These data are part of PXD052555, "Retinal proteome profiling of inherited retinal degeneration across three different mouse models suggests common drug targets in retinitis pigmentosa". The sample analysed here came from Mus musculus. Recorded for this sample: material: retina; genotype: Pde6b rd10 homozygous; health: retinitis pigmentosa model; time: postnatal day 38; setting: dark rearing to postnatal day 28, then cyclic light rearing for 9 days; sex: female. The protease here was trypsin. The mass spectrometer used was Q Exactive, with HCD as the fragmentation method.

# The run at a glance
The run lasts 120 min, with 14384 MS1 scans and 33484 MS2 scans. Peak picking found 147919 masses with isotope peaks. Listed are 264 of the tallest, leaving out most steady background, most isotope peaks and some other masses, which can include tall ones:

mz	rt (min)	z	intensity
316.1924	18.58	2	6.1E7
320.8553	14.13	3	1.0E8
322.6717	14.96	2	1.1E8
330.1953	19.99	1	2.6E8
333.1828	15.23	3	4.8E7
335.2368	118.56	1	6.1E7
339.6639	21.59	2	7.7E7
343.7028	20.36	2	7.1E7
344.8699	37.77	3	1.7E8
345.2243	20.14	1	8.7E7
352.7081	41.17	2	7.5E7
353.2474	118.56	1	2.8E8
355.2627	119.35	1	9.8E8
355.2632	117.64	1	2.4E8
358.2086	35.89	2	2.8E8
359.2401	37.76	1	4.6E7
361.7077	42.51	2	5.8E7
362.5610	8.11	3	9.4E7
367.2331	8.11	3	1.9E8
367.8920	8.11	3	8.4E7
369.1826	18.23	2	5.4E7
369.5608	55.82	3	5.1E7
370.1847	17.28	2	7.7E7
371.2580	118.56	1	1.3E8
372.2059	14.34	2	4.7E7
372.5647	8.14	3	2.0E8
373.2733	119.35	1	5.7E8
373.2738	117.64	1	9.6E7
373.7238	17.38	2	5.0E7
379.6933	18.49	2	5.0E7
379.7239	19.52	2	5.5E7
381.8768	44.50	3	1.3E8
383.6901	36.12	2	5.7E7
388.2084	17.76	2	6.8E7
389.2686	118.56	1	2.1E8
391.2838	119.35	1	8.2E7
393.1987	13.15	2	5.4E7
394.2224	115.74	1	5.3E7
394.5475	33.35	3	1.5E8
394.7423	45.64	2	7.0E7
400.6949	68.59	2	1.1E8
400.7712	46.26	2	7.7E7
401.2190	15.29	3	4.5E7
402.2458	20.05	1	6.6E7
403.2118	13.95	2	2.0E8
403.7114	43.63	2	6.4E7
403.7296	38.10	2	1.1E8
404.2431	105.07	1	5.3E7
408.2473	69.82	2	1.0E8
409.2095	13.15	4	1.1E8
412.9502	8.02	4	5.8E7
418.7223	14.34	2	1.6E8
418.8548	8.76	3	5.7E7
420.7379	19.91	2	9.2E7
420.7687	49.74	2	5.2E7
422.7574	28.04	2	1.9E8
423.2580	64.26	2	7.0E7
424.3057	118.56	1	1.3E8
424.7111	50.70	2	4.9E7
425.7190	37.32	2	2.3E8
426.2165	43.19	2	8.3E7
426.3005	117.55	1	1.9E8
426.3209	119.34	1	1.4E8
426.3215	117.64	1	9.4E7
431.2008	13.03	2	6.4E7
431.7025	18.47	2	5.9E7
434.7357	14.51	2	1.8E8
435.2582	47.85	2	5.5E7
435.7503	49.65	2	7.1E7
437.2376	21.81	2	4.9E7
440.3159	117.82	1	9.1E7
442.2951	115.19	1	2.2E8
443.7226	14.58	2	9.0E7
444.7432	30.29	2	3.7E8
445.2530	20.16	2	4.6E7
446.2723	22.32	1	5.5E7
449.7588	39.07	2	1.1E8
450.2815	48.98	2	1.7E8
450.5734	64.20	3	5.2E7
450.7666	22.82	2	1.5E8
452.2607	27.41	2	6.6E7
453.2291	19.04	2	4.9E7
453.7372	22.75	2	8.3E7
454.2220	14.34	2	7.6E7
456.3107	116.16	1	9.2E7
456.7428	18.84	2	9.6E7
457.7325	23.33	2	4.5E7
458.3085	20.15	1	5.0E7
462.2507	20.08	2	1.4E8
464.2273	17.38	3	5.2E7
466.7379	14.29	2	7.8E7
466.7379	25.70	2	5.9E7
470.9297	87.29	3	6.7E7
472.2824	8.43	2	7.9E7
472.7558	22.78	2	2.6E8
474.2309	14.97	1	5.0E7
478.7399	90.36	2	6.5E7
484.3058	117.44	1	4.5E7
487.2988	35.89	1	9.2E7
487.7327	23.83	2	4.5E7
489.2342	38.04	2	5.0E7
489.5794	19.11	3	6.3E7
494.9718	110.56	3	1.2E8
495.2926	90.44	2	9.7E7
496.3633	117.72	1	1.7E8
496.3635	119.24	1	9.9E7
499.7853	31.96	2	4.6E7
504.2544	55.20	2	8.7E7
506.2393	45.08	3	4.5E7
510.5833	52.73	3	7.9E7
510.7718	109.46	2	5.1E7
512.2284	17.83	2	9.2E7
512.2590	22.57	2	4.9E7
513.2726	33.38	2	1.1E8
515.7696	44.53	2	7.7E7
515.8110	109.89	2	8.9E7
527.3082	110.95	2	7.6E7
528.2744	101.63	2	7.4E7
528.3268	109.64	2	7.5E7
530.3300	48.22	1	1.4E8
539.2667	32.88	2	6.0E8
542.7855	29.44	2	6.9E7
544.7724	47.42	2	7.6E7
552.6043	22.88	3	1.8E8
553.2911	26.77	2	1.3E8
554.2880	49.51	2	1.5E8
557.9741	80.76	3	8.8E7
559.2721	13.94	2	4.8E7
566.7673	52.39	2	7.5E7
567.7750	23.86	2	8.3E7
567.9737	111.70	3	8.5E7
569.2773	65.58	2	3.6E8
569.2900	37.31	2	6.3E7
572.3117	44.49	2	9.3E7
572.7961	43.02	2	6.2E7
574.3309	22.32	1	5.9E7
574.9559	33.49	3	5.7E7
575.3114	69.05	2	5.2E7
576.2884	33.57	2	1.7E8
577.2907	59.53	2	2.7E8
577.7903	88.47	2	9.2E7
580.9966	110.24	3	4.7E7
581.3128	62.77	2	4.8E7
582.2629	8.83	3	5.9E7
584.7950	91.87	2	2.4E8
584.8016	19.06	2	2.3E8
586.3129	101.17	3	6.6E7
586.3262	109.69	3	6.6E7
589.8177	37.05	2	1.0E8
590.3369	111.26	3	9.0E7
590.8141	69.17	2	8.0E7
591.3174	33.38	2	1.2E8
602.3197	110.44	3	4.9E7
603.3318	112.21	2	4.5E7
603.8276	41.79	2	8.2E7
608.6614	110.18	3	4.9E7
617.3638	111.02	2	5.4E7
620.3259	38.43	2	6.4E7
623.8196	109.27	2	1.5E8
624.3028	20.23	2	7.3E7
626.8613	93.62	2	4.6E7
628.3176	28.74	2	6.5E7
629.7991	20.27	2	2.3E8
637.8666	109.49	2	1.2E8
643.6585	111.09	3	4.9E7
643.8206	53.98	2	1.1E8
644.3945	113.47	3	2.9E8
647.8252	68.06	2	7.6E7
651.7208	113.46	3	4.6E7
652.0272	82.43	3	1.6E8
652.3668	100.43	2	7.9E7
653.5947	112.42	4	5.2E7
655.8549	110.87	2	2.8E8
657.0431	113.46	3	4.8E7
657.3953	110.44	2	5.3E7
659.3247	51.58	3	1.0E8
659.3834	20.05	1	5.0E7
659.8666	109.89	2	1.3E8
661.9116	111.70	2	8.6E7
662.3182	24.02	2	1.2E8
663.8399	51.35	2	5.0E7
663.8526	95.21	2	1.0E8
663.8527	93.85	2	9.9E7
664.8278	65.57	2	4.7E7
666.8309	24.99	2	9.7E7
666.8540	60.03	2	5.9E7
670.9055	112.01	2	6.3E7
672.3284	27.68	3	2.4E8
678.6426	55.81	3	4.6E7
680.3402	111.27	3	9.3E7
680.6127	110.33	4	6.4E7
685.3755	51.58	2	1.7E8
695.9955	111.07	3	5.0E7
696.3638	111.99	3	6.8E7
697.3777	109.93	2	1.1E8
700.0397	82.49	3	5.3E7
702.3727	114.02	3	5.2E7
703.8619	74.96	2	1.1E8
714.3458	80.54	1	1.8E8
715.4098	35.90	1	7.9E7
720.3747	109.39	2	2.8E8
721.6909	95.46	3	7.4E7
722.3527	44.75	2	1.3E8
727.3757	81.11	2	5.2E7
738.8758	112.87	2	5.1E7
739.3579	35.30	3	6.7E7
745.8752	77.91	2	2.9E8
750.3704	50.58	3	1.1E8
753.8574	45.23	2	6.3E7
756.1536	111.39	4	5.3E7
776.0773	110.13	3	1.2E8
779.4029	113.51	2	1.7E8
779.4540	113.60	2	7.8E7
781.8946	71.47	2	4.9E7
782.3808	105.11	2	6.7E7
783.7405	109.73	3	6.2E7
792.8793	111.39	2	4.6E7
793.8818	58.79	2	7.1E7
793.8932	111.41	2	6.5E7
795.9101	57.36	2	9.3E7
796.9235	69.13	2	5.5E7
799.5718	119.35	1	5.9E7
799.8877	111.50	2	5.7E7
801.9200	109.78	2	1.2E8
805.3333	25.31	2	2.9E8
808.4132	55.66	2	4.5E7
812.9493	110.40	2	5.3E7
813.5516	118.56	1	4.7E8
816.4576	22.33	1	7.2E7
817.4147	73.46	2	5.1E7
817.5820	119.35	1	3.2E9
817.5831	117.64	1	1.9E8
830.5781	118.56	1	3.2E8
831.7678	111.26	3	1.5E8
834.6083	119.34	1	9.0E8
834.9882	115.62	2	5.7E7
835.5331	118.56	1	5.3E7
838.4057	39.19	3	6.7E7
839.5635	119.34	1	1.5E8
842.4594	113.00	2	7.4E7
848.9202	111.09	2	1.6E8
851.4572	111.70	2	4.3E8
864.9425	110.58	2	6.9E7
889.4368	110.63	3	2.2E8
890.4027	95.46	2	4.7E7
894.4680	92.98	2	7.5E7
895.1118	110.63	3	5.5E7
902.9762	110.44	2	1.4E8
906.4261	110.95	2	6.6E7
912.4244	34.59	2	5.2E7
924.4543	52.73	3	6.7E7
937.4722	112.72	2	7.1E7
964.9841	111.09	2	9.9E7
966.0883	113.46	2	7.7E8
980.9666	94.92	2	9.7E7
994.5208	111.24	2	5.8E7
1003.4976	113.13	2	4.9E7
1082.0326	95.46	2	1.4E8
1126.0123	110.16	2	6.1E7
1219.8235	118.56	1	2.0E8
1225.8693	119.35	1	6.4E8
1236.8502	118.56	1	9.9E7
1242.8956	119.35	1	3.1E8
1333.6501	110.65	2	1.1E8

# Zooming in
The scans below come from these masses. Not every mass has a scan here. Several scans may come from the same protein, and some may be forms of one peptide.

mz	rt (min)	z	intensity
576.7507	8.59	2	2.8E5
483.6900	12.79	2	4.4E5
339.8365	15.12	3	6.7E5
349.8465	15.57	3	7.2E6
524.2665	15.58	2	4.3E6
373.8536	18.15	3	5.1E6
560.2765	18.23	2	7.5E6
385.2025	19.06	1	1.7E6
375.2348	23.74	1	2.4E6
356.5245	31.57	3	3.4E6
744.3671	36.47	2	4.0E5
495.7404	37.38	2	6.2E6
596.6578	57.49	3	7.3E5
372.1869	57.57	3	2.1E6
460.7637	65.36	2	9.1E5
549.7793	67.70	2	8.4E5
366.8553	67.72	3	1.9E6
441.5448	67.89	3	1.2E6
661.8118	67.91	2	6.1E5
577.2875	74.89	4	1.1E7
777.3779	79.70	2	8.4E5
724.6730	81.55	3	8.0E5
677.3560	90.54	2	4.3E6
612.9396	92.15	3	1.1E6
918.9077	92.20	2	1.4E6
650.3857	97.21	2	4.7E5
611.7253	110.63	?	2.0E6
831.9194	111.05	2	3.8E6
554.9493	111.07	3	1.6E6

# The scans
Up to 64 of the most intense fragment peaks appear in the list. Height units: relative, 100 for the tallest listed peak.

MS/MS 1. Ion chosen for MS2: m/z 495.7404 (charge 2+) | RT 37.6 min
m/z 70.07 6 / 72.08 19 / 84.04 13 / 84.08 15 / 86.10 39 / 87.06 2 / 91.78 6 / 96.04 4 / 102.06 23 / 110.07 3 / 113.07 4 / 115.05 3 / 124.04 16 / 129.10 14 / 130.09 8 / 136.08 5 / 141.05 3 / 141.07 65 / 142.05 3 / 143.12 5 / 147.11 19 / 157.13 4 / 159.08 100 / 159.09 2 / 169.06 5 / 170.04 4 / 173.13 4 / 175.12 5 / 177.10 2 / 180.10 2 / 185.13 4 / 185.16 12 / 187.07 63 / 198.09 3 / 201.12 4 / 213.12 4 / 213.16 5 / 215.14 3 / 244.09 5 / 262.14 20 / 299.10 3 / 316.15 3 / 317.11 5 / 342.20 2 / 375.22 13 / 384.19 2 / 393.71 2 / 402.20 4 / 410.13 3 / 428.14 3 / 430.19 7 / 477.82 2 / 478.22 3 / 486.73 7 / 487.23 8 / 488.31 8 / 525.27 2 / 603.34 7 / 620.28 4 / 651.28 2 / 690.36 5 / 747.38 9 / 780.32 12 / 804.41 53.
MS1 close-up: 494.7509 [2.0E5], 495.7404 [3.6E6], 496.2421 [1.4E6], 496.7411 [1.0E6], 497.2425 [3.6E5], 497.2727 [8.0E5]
Marked peaks:
147.11 y1 +K
262.14 y2 +D
375.22 y3 +L
488.31 y4 +L
603.34 y5 +D
690.36 y6 +S
747.38 y7 +G
804.41 y8 +G
187.07 b2 +GE
244.09 b3 +G
129.10 y1-H2O
130.09 y1-NH3
393.71 y8-H2O++
169.06 b2-H2O
159.08 a2
486.73 p-H2O++
487.23 p-NH3++
87.06 internal-GG-CO
115.05 internal-GG
316.15 internal-SDL
317.11 internal-GGSD
342.20 internal-DLL
84.04 imm(E-H2O)
84.08 imm(K-NH3)
86.10 imm(L/I)
102.06 imm(E)
Rank 1: GEGGSDLLDK, 99%

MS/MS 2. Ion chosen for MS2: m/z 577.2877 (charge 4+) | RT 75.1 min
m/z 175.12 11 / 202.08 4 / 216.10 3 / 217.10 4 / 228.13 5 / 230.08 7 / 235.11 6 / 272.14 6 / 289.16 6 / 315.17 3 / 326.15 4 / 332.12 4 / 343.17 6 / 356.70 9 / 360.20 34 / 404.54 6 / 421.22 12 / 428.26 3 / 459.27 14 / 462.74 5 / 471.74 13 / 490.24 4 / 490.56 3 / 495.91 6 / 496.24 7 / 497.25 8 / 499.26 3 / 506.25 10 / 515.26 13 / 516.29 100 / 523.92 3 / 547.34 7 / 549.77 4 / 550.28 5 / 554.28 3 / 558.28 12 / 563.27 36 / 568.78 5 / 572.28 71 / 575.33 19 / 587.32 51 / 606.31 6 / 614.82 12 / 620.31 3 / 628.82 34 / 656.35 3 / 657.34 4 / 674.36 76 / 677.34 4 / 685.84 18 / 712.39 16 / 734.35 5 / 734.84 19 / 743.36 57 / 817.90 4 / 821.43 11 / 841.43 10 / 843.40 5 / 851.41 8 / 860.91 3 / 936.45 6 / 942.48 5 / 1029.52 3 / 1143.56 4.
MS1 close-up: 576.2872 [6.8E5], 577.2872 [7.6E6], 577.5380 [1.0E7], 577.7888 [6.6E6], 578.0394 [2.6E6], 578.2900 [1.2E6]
Marked peaks:
175.12 y1 +R
289.16 y2 +N
360.20 y3 +A
459.27 y4 +V
516.29 y5 +G
587.32 y6 +A
674.36 y7 +S
821.43 y8 +F
936.45 y9 +D
428.26 b4
575.33 b5 +F
712.39 b6 +H
356.70 b6++
841.43 b7 +E
421.22 b7++
942.48 b8 +T
471.74 b8++
1029.52 b9 +S
515.26 b9++
1143.56 b10 +N
572.28 b10++
628.82 b11++ +I
685.84 b12++ +N
743.36 b13++ +D
495.91 b13+++
272.14 y2-NH3
499.26 y5-NH3
656.35 y7-H2O
462.74 b8-H2O++
506.25 b9-H2O++
563.27 b10-H2O++
620.31 b11-NH3++
734.35 b13-H2O++
734.84 b13-NH3++
851.41 b15-H2O++
547.34 a5
202.08 internal-SN
216.10 internal-SAG
217.10 internal-FS-H2O
228.13 internal-NI
230.08 internal-ND
235.11 internal-FS
315.17 internal-SNI
496.24 b13+++ isotope
Rank 1: RLTGFHETSNINDFSAGVANR, 99%

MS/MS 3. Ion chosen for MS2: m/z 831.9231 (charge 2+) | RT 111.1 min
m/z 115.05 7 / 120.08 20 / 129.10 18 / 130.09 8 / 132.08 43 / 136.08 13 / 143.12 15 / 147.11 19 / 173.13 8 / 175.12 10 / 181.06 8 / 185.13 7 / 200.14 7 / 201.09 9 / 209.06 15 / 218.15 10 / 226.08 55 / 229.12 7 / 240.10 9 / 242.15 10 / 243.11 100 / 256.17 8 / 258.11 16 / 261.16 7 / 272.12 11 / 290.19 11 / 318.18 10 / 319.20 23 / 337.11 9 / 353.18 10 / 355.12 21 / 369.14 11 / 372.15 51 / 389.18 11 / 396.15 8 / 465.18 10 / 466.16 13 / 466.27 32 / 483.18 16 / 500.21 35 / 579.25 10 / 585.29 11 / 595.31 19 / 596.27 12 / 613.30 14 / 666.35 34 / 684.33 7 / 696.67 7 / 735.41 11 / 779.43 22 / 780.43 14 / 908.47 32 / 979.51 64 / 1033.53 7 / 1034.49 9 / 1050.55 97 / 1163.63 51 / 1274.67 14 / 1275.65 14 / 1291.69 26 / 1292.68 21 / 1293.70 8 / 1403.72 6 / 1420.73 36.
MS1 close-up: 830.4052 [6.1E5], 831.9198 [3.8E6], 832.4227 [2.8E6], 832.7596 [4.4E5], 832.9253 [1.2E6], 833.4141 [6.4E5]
Marked peaks:
147.11 y1 +K
218.15 y2 +A
319.20 y3 +T
466.27 y4 +F
595.31 y5 +E
666.35 y6 +A
779.43 y7 +L
908.47 y8 +E
979.51 y9 +A
1050.55 y10 +A
1163.63 y11 +L
1291.69 y12 +Q
1420.73 y13 +E
243.11 b2 +NQ
372.15 b3 +E
500.21 b4 +Q
613.30 b5 +L
684.33 b6 +A
129.10 y1-H2O
130.09 y1-NH3
200.14 y2-H2O
1274.67 y12-NH3
1403.72 y13-NH3
226.08 b2-NH3
355.12 b3-NH3
483.18 b4-NH3
596.27 b5-NH3
185.13 internal-LA
201.09 internal-AE
240.10 internal-QE-H2O
242.15 internal-QL
256.17 internal-LAA
258.11 internal-QE
272.12 internal-AAE
120.08 imm(F)
Rank 1: NQEQLAAELAEFTAK, 99%

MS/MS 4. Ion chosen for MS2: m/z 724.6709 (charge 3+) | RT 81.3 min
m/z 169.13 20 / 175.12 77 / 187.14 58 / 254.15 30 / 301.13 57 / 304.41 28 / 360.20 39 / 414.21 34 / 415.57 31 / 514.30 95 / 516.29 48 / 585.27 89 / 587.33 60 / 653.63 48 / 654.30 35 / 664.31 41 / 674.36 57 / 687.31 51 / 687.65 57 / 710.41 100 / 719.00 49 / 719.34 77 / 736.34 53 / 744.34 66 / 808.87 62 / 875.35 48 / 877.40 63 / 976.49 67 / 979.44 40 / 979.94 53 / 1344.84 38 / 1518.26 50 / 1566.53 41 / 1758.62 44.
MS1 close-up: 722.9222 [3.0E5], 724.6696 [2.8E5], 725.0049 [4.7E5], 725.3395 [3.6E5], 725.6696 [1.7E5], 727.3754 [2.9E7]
Marked peaks:
175.12 y1 +R
360.20 y3 +AN
516.29 y5 +GV
587.33 y6 +A
674.36 y7 +S
744.34 y14++
808.87 y15++ +E
877.40 y16++ +H
979.44 y18++ +GF
254.15 b3-H2O
187.14 a2
719.00 p-NH3+++
719.34 p-NH3+++ isotope
979.94 y18++ isotope
Rank 1: LTGFHETSNINDFSAGVANR with a sodium ion in place of a proton (+21.982 Da) (unlocalised), 40%

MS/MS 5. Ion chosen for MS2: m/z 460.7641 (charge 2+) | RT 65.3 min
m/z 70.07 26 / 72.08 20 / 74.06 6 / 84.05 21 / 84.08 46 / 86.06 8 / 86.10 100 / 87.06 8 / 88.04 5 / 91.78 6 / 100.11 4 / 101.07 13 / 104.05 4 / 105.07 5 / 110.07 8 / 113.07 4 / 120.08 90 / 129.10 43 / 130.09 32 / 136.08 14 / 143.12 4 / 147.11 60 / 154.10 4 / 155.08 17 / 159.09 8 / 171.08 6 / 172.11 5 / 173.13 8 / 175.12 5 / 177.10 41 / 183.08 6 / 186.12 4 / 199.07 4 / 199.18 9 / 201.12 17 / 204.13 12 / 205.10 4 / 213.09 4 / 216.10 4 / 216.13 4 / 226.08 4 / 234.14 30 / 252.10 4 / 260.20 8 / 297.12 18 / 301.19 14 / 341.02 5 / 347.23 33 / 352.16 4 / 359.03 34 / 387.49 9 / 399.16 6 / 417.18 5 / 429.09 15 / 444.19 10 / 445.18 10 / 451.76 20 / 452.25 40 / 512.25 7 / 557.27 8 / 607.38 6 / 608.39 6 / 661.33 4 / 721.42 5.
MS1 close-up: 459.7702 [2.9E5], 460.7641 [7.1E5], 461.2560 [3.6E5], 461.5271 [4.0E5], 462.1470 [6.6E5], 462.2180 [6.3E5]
Marked peaks: nothing assigned
Rank 1: no confident match

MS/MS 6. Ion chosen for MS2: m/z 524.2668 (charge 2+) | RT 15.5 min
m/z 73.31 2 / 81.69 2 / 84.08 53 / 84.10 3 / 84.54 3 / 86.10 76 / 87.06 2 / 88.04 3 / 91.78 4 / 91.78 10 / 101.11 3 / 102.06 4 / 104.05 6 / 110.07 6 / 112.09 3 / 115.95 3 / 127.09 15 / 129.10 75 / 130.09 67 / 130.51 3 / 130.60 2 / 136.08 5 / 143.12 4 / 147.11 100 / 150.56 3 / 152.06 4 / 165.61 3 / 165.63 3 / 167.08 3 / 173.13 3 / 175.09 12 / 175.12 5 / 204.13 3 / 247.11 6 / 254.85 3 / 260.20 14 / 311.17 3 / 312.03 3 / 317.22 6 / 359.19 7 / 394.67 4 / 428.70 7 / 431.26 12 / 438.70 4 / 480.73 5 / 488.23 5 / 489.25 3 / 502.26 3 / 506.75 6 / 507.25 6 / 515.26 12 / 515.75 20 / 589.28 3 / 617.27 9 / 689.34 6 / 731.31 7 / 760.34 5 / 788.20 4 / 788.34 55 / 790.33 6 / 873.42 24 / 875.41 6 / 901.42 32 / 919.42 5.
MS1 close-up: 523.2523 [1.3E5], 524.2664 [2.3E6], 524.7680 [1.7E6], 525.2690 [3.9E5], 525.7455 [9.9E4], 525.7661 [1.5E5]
Marked peaks:
147.11 y1 +K
260.20 y2 +L
317.22 y3 +G
431.26 y4 +N
689.34 y6 +EE
359.19 b3 +AMR
488.23 b4 +E
617.27 b5 +E
731.31 b6 +N
788.34 b7 +G
394.67 b7++
901.42 b8 +L
129.10 y1-H2O
130.09 y1-NH3
175.09 a2
589.28 a5
760.34 a7
873.42 a8
515.26 p-H2O++
515.75 p-NH3++
84.08 imm(K-NH3)
86.10 imm(L/I)
87.06 imm(N)
101.11 imm(K)
102.06 imm(E)
104.05 imm(M)
112.09 imm(R-NH3)
Rank 1: AMREENGLK, 99%

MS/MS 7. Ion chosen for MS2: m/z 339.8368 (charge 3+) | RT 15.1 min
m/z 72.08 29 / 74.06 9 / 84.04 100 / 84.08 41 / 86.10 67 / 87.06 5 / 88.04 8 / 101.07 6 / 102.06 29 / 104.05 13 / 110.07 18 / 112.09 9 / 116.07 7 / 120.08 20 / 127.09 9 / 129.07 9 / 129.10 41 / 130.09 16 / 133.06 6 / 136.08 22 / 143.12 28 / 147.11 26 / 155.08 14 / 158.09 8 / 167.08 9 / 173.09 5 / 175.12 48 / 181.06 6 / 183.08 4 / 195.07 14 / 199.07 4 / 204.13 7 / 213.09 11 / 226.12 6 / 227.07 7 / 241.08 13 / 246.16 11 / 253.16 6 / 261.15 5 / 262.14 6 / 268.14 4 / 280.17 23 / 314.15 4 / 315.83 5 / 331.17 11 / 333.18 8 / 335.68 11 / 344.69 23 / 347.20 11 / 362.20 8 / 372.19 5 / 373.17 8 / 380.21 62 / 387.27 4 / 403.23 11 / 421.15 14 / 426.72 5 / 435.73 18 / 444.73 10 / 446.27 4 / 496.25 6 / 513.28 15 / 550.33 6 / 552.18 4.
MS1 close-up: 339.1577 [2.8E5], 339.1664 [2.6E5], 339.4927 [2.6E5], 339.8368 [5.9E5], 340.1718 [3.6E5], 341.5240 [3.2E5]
Marked peaks:
175.12 y1 +R
403.23 y3 +LD
280.17 y4++ +R
344.69 y5++ +E
380.21 y6++ +A
444.73 y7++ +E
158.09 y1-NH3
335.68 y5-H2O++
435.73 y7-H2O++
241.08 b2-H2O
102.06 a1
84.04 imm(E-H2O)
86.10 imm(L/I)
88.04 imm(D)
112.09 imm(R-NH3)
Rank 1: EEAERLDR, 99%

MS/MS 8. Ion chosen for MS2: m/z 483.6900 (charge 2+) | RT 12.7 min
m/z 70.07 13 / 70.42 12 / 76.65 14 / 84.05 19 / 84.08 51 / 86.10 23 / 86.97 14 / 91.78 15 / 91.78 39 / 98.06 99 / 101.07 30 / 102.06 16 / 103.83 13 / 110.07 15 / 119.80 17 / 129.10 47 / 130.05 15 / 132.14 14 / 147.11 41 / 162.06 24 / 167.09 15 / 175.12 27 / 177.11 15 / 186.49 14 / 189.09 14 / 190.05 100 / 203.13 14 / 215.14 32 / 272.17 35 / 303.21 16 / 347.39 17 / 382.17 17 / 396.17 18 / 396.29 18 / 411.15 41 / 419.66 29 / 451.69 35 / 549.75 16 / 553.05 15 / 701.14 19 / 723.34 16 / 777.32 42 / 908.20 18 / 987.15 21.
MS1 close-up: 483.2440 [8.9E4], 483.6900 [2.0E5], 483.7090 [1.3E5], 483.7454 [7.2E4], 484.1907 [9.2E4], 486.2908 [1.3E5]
Marked peaks:
147.11 y1 +K
777.32 y6
190.05 b1 +(+42.01)-M(+15.99)
129.10 y1-H2O
162.06 a1
451.69 p-CH4SO++
84.05 imm(E-H2O)
84.08 imm(K-NH3)
101.07 imm(Q)
102.06 imm(E)
Rank 1: (+42.01)-M(+15.99)DQEEEK, 80%

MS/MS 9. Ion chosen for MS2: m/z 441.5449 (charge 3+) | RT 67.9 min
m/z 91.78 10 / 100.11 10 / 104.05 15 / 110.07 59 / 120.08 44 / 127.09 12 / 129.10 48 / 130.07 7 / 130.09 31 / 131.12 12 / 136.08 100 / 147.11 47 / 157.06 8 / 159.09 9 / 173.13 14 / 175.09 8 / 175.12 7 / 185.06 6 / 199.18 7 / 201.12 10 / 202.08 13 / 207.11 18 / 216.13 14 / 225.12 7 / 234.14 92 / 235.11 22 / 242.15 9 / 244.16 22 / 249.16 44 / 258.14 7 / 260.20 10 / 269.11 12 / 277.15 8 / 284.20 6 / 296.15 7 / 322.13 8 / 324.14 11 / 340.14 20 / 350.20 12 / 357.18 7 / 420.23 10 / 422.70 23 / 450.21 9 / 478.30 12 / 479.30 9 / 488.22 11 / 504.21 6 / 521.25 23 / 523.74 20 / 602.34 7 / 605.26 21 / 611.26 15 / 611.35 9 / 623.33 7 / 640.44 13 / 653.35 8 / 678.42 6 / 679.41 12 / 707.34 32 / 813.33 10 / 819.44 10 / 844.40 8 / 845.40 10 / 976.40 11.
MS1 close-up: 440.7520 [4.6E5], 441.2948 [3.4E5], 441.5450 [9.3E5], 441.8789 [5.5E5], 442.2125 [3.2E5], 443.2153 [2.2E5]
Marked peaks:
147.11 y1 +K
234.14 y2 +S
175.09 y3++ +D
450.21 y4 +T
521.25 y5 +A
707.34 y6 +W
844.40 y7 +H
422.70 y7++
488.22 y8++ +M
523.74 y9++ +A
605.26 y10++ +Y
277.15 b2 +IY
129.10 y1-H2O
130.09 y1-NH3
216.13 y2-H2O
249.16 a2
207.11 internal-YA-CO
235.11 internal-YA
269.11 internal-MH
324.14 internal-HW
340.14 internal-AMH
104.05 imm(M)
110.07 imm(H)
136.08 imm(Y)
159.09 imm(W)
Rank 1: IYAMHWATDSK, 99%

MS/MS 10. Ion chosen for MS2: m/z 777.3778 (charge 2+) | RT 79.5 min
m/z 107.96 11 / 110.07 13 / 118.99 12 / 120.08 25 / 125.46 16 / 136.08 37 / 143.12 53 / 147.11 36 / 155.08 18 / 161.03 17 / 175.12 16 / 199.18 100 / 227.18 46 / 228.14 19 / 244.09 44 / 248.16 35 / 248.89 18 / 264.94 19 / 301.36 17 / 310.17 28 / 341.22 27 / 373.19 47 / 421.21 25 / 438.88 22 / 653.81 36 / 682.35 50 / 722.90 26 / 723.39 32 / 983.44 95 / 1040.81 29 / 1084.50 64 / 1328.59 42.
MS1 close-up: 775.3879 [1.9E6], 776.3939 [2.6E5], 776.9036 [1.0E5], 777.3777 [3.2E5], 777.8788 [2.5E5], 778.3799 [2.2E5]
Marked peaks:
147.11 y1 +K
310.17 y2 +Y
682.35 y5 +PFQ
983.44 y8 +GDE
1084.50 y9 +T
227.18 b2 +LL
341.22 b3 +N
421.21 y3-NH3
199.18 a2
228.14 internal-LN
244.09 internal-NE
373.19 internal-PFQ
120.08 imm(F)
136.08 imm(Y)
Rank 1: LLNETGDEPFQYK, 99%

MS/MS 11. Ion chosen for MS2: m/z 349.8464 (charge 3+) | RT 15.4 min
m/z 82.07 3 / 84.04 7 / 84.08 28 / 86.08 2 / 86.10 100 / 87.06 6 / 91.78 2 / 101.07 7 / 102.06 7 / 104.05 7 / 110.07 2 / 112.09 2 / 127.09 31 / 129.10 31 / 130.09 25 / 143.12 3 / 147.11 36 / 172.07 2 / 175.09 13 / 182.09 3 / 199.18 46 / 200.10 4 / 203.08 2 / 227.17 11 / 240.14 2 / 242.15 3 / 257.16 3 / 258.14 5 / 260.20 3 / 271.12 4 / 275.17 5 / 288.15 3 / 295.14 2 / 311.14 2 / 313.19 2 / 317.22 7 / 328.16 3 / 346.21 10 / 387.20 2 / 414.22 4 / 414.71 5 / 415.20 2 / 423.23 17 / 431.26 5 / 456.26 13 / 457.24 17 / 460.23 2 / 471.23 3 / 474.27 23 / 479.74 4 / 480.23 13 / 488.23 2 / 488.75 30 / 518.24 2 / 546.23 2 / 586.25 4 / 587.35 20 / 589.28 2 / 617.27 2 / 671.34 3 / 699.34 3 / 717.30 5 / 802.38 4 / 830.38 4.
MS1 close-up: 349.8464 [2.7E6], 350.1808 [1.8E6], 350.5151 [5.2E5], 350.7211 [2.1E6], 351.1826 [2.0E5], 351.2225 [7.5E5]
Same neutral mass as scan 6, at another charge and at about the same time. Recurring here: that scan's b4, b5, y1, y2, y3 and y4.
Marked peaks:
147.11 y1 +K
260.20 y2 +L
317.22 y3 +G
431.26 y4 +N
423.23 y7++ +REE
488.75 y8++ +M
203.08 b2 +AM
488.23 b4 +RE
617.27 b5 +E
129.10 y1-H2O
130.09 y1-NH3
414.22 y7-H2O++
414.71 y7-NH3++
479.74 y8-H2O++
480.23 y8-NH3++
175.09 a2
460.23 a4
589.28 a5
172.07 internal-NG
288.15 internal-MR
546.23 internal-MREE
84.04 imm(E-H2O)
84.08 imm(K-NH3)
86.10 imm(L/I)
87.06 imm(N)
102.06 imm(E)
104.05 imm(M)
112.09 imm(R-NH3)
Rank 1: AMREENGLK, 99%

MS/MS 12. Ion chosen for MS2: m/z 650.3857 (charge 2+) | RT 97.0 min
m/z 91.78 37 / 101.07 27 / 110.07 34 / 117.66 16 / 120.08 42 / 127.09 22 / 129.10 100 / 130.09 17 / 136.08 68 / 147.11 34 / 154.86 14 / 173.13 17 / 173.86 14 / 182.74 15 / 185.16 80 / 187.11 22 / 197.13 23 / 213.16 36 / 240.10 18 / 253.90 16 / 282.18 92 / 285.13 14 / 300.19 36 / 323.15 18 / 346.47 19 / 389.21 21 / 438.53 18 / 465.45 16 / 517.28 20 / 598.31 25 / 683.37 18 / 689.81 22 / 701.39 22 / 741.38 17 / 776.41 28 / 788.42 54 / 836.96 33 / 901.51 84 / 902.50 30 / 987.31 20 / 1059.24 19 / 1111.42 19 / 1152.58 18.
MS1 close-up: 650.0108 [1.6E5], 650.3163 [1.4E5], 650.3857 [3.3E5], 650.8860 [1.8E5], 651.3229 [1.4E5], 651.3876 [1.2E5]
Marked peaks:
147.11 y1 +K
389.21 y4 +AGN
517.28 y5 +Q
701.39 y7 +AL
788.42 y8 +S
901.51 y9 +L
187.11 b2 +VS
300.19 b3 +L
129.10 y1-H2O
130.09 y1-NH3
282.18 b3-H2O
101.07 imm(Q)
Rank 1: VSLVLSALQAGNK, 99%

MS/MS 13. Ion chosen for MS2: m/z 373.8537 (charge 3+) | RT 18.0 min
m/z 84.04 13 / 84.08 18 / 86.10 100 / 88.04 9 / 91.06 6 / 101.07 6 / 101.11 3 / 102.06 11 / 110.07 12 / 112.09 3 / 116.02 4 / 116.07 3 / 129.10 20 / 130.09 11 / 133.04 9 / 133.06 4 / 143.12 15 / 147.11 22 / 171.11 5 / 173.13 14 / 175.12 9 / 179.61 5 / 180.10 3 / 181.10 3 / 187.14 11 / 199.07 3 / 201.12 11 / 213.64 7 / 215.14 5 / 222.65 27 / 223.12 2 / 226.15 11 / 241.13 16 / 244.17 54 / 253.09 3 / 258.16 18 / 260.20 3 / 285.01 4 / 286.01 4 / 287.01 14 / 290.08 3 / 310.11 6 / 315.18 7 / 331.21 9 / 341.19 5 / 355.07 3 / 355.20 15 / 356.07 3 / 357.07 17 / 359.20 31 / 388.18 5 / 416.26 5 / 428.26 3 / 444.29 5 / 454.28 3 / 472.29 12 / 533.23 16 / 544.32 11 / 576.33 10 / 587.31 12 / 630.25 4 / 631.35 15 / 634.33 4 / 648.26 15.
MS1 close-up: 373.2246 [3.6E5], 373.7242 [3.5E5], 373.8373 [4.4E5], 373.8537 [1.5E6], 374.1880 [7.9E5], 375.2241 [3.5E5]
Marked peaks:
147.11 y1 +K
244.17 y2 +P
533.23 y4 +C(+57.02)E
648.26 y5 +D
258.16 b2 +TR
359.20 b3 +T
180.10 b3++
472.29 b4 +L
587.31 b5 +D
129.10 y1-H2O
130.09 y1-NH3
226.15 y2-H2O
355.20 y3-H2O
630.25 y5-H2O
241.13 b2-NH3
341.19 b3-H2O
454.28 b4-H2O
331.21 a3
444.29 a4
187.14 internal-TL-CO
215.14 internal-TL
290.08 internal-C(+57.02)E
84.04 imm(E-H2O)
84.08 imm(K-NH3)
86.10 imm(L/I)
88.04 imm(D)
101.11 imm(K)
102.06 imm(E)
112.09 imm(R-NH3)
133.04 imm(C(cam))
Rank 1: TRTLDC(+57.02)EPK, 99%

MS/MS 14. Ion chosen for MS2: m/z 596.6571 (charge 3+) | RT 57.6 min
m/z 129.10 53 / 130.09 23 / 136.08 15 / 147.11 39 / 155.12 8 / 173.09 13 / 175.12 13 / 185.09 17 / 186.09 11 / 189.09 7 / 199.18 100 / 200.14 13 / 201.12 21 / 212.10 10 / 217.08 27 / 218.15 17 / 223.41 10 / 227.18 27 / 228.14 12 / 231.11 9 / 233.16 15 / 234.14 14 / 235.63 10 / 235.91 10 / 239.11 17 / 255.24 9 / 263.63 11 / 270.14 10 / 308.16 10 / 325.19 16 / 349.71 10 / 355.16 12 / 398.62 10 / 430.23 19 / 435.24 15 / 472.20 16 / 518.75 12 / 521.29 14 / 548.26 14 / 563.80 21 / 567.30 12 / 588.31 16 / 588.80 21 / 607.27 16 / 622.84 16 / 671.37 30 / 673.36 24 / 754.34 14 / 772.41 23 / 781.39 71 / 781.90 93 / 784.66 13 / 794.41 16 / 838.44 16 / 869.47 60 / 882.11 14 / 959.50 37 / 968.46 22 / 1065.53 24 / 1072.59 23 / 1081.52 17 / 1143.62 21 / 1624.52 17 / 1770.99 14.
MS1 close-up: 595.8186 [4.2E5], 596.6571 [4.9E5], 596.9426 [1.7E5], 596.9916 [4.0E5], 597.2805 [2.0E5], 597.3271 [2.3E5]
Marked peaks:
147.11 y1 +K
218.15 y2 +A
671.37 y6
959.50 y8 +C(+57.02)K
1072.59 y9 +I
1143.62 y10 +A
622.84 y11++ +T
673.36 y12++ +T
781.39 y14++ +SE
227.18 b2 +LI
129.10 y1-H2O
130.09 y1-NH3
200.14 y2-H2O
201.12 y2-NH3
563.80 y10-NH3++
199.18 a2
355.16 internal-PEQ
781.90 y14++ isotope
Rank 1: LISETTAIC(+57.02)KPEQVAK, 99%

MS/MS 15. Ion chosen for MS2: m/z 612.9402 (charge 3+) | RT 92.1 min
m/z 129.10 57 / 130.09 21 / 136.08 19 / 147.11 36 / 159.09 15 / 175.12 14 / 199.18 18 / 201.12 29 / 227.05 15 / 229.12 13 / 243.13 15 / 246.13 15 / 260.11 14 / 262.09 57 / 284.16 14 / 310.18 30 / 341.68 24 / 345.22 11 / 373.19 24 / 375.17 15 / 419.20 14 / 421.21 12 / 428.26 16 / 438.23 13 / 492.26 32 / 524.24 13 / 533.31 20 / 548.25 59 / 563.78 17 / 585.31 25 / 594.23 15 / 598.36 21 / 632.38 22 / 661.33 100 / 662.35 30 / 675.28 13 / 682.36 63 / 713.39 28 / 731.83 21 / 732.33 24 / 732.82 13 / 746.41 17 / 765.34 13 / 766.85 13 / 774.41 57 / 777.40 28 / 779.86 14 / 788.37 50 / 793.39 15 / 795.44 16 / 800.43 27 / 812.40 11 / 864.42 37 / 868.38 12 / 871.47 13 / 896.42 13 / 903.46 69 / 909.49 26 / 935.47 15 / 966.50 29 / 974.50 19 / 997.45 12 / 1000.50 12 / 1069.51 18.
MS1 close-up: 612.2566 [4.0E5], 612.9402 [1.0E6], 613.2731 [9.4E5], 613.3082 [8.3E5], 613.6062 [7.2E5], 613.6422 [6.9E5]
Relative to scan 10, this peptide measures about 283.06 Da heavier. Recurring here: scan 10's y1, y2 and y5.
Marked peaks:
147.11 y1 +K
310.18 y2 +Y
438.23 y3 +Q
585.31 y4 +F
682.36 y5 +P
341.68 y5++
675.28 y11++
731.83 y12++ +L
788.37 y13++ +L
868.38 y14++ +C(+57.02)
262.09 b2 +TC(+57.02)
375.17 b3 +L
129.10 y1-H2O
130.09 y1-NH3
421.21 y3-NH3
793.39 y6-H2O
779.86 y13-NH3++
373.19 internal-PFQ
136.08 imm(Y)
732.33 y12++ isotope
Rank 1: TC(+57.02)LLNETGDEPFQYK, carrying a sodium ion in place of a proton (+21.982 Da) at an undetermined site, 90%

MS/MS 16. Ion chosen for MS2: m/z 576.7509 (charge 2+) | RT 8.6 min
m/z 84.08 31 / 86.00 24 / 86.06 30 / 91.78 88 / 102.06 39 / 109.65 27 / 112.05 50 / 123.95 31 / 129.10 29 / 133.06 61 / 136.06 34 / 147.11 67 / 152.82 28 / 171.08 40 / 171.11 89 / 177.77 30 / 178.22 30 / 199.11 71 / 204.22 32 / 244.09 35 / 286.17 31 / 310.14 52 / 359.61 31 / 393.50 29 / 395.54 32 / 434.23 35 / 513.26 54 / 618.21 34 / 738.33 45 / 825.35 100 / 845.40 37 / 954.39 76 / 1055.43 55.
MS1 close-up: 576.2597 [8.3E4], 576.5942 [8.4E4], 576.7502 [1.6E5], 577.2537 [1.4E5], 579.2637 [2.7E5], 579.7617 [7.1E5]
Marked peaks:
434.23 y4
738.33 y7 +GSC(+57.02)
825.35 y8 +S
954.39 y9 +E
1055.43 y10 +T
199.11 b2 +PT
310.14 b3-H2O
171.11 a2
102.06 imm(E)
Rank 1: PTESGSC(+57.02)STAR, 99%

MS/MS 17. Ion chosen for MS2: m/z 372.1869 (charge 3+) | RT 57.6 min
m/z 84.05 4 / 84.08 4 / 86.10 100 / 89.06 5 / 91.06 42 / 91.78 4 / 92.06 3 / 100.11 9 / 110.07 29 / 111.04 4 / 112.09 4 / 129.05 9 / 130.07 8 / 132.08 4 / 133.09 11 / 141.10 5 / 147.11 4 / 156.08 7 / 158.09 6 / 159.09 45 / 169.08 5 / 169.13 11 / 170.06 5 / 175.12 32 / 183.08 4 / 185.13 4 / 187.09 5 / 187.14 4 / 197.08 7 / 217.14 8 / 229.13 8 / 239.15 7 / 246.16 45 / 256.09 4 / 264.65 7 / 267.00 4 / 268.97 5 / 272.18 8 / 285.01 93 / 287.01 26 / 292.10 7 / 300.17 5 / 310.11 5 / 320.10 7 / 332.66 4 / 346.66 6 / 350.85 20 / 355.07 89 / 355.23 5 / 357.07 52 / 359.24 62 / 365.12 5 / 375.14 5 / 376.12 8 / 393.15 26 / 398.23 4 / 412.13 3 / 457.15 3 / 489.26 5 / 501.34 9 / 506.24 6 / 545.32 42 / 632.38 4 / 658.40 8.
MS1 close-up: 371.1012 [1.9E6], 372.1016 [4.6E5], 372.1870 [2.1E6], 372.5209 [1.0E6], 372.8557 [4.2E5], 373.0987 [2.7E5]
Marked peaks:
175.12 y1 +R
246.16 y2 +A
359.24 y3 +I
545.32 y4 +W
658.40 y5 +L
398.23 y6++ +H
457.15 b4
158.09 y1-NH3
229.13 y2-NH3
264.65 y4-NH3++
256.09 b3-CH4SO
393.15 b4-CH4SO
506.24 b5-CH4SO
350.85 p-CH4SO+++
310.11 internal-GDH
86.10 imm(L/I)
110.07 imm(H)
112.09 imm(R-NH3)
159.09 imm(W)
Rank 1: M(+15.99)GDHLWIAR, 99%

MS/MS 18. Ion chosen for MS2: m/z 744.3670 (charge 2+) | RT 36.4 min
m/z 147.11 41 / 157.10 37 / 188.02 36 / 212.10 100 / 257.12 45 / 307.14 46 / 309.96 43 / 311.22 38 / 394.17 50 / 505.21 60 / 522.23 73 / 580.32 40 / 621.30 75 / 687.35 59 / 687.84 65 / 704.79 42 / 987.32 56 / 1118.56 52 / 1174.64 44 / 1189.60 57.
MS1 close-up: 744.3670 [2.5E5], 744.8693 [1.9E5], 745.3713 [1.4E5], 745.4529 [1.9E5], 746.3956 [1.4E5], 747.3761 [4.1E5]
Marked peaks:
147.11 y1 +K
307.14 y2 +C(+57.02)
394.17 y3 +S
522.23 y4 +Q
621.30 y5 +V
1118.56 y9
1189.60 y10 +A
687.35 y12++ +PS
212.10 b2 +NP
505.21 y4-NH3
257.12 internal-QQ
Rank 1: NPSAQQQLVQSC(+57.02)K, 99%

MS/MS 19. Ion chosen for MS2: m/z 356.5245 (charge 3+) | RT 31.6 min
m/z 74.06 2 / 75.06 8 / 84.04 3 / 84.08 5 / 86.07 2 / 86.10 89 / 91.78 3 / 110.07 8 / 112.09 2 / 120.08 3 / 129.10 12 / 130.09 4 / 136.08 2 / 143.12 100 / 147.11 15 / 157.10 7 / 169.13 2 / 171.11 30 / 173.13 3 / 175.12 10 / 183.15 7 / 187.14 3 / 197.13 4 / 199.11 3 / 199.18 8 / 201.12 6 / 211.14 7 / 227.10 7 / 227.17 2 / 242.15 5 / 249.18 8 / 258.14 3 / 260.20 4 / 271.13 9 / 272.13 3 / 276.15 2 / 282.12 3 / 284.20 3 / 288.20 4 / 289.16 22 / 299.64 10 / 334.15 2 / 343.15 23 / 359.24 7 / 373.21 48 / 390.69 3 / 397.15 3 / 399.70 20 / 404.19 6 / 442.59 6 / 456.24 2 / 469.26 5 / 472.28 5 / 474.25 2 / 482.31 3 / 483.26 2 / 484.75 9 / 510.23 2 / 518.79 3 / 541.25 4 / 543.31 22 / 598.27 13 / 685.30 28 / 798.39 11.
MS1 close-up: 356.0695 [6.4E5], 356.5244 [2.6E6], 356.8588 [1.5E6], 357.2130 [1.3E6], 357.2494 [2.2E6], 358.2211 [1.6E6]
Marked peaks:
175.12 y1 +R
289.16 y2 +N
404.19 y3 +D
541.25 y4 +H
271.13 y4++
598.27 y5 +G
299.64 y5++
685.30 y6 +S
343.15 y6++
798.39 y7 +L
399.70 y7++
456.24 y8++ +I
484.75 y9++ +G
157.10 b2 +VG
272.13 y2-NH3
334.15 y6-H2O++
390.69 y7-H2O++
129.10 a2
143.12 internal-GI-CO
171.11 internal-GI
173.13 internal-LS-CO
199.18 internal-IL-CO
201.12 internal-LS
227.17 internal-IL
258.14 internal-LSG
282.12 internal-SGH
284.20 internal-GIL
397.15 internal-SGHD
86.10 imm(L/I)
110.07 imm(H)
112.09 imm(R-NH3)
Rank 1: VGILSGHDNR, 99%

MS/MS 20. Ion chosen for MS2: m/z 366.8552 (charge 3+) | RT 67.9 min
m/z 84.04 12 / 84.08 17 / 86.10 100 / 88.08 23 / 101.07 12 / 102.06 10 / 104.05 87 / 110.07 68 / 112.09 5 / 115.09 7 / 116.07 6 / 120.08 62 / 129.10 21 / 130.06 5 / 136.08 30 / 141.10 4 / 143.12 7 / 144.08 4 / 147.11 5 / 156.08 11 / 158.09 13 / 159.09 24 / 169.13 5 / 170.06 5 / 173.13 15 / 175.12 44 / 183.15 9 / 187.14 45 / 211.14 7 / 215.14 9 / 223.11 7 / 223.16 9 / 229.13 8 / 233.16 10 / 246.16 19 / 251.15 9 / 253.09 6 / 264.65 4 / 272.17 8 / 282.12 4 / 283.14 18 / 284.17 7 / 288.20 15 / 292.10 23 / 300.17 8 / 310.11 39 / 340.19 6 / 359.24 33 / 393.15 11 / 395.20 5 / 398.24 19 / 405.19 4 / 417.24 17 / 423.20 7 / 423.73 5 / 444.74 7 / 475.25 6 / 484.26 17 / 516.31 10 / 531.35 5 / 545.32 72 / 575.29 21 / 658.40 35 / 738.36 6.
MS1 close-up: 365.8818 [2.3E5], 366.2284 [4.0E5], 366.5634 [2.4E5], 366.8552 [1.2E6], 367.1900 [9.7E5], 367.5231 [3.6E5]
Against scan 17, the neutral mass is about 16.00 Da lighter. Recurring here: scan 17's y1, y2, y3, y4, y5 and y6++.
Marked peaks:
175.12 y1 +R
246.16 y2 +A
359.24 y3 +I
545.32 y4 +W
658.40 y5 +L
398.24 y6++ +H
484.26 y8++ +GD
158.09 y1-NH3
229.13 y2-NH3
264.65 y4-NH3++
475.25 y8-H2O++
223.16 internal-HL-CO
251.15 internal-HL
253.09 internal-DH
272.17 internal-LW-CO
300.17 internal-LW
310.11 internal-GDH
423.20 internal-GDHL
86.10 imm(L/I)
104.05 imm(M)
110.07 imm(H)
112.09 imm(R-NH3)
159.09 imm(W)
Rank 1: MGDHLWIAR, 99%

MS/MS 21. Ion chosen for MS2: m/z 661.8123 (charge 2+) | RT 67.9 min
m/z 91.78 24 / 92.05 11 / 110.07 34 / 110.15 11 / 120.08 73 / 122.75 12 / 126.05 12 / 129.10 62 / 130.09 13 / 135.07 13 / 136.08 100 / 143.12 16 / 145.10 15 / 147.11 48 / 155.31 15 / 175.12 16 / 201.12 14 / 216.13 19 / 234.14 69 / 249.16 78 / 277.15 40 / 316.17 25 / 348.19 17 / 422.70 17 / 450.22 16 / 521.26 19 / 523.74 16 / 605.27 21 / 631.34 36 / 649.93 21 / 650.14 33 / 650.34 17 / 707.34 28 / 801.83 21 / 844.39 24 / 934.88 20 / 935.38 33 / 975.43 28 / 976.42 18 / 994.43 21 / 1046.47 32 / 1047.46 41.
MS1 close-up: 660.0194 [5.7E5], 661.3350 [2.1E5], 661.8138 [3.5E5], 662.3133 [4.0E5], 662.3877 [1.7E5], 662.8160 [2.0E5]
Same neutral mass as scan 9, at another charge and at about the same time. Shared peaks include that scan's y2, y4, y5, y6, y7, y7++, y9++ and y10++.
Marked peaks:
147.11 y1 +K
234.14 y2 +S
450.22 y4 +TD
521.26 y5 +A
707.34 y6 +W
844.39 y7 +H
422.70 y7++
975.43 y8 +M
1046.47 y9 +A
523.74 y9++
605.27 y10++ +Y
277.15 b2 +IY
348.19 b3 +A
129.10 y1-H2O
130.09 y1-NH3
216.13 y2-H2O
249.16 a2
110.07 imm(H)
136.08 imm(Y)
Rank 1: IYAMHWATDSK, 99%

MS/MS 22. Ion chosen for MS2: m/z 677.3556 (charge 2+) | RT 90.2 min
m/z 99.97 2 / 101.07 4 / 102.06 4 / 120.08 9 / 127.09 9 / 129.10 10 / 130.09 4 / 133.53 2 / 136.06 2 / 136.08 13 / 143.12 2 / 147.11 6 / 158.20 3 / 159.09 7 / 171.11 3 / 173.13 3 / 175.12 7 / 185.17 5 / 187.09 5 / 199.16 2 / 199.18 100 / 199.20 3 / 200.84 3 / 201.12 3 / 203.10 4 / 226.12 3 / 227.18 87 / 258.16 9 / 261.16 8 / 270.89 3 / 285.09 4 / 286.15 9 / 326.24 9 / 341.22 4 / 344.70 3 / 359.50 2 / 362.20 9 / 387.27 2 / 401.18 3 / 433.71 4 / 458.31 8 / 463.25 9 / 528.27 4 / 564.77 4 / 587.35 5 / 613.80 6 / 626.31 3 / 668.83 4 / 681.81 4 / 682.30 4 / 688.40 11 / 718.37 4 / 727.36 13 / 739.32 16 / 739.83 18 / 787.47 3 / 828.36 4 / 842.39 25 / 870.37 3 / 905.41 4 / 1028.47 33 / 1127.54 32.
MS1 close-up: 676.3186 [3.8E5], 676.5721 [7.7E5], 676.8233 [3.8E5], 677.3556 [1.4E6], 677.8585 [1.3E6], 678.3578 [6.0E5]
Marked peaks:
147.11 y1 +K
261.16 y2 +N
362.20 y3 +T
463.25 y4 +T
626.31 y5 +Y
727.36 y6 +T
842.39 y7 +D
1028.47 y8 +W
1127.54 y9 +V
227.18 b2 +LI
326.24 b3 +V
129.10 y1-H2O
130.09 y1-NH3
199.18 a2
203.10 internal-TT
258.16 internal-VW-CO
286.15 internal-VW
401.18 internal-VWD
136.08 imm(Y)
159.09 imm(W)
Rank 1: LIVWDTYTTNK, 99%

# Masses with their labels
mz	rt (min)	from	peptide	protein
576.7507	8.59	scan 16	PTESGSC(+57.02)STAR	Wdr37
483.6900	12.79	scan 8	(+42.01)-M(+15.99)DQEEEK (uncertain)	Pcp2, if the peptide is right
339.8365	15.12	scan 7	EEAERLDR	Rdx
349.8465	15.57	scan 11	AMREENGLK	Glul
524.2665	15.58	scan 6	AMREENGLK	Glul
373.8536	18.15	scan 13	TRTLDC(+57.02)EPK	Glul
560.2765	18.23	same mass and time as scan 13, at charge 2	TRTLDC(+57.02)EPK	Glul
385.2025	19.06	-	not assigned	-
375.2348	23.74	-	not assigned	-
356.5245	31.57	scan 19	VGILSGHDNR	Gnb3
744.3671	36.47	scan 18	NPSAQQQLVQSC(+57.02)K	Tln2
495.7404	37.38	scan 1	GEGGSDLLDK	Pcp2
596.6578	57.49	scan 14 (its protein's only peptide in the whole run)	LISETTAIC(+57.02)KPEQVAK	Kdsr (rests on one peptide)
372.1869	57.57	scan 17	M(+15.99)GDHLWIAR	Glul
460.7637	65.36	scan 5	not assigned	-
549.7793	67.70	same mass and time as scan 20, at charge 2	MGDHLWIAR	Glul
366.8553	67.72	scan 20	MGDHLWIAR	Glul
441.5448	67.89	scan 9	IYAMHWATDSK	Gnb3
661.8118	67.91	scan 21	IYAMHWATDSK	Gnb3
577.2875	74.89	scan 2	RLTGFHETSNINDFSAGVANR	Glul
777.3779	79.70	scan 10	LLNETGDEPFQYK	Glul
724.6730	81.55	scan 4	LTGFHETSNINDFSAGVANR, carrying a sodium ion in place of a proton (+21.982 Da) at an undetermined site (only a guess)	Glul, if the peptide is right
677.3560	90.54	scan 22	LIVWDTYTTNK	Gnb3
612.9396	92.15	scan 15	TC(+57.02)LLNETGDEPFQYK plus a sodium ion in place of a proton (+21.982 Da), site not determined	Glul
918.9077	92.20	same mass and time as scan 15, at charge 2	TC(+57.02)LLNETGDEPFQYK, carrying a sodium ion in place of a proton (+21.982 Da) at an undetermined site	Glul
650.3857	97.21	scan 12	VSLVLSALQAGNK	Tln2
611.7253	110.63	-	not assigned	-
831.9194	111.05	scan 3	NQEQLAAELAEFTAK	Rdx
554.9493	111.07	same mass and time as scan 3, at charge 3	NQEQLAAELAEFTAK	Rdx

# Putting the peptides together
- Scans 2, 6, 10, 11, 13, 15, 17 and 20: 6 peptides of Glutamine synthetase (Glul, P15105). These scans cover residues 44-52, 214-222, 260-268, 299-319 and 358-372 of its 373 residues. Scan 4 may belong here too.
- Scans 3 and 7: 2 peptides of Radixin (Rdx, P26043). These scans cover residues 384-391 and 413-427 of its 583 residues.
- Scans 9, 19, 21 and 22: 3 peptides of Guanine nucleotide-binding protein G(I)/G(S)/G(T) subunit beta-3 (Gnb3, Q61011). These scans cover residues 58-68, 79-89 and 305-314 of its 340 residues.
- Scans 12 and 18: 2 peptides of Talin-2 (Tln2, Q71LX4). These scans cover residues 948-960 and 1873-1885 of its 2375 residues.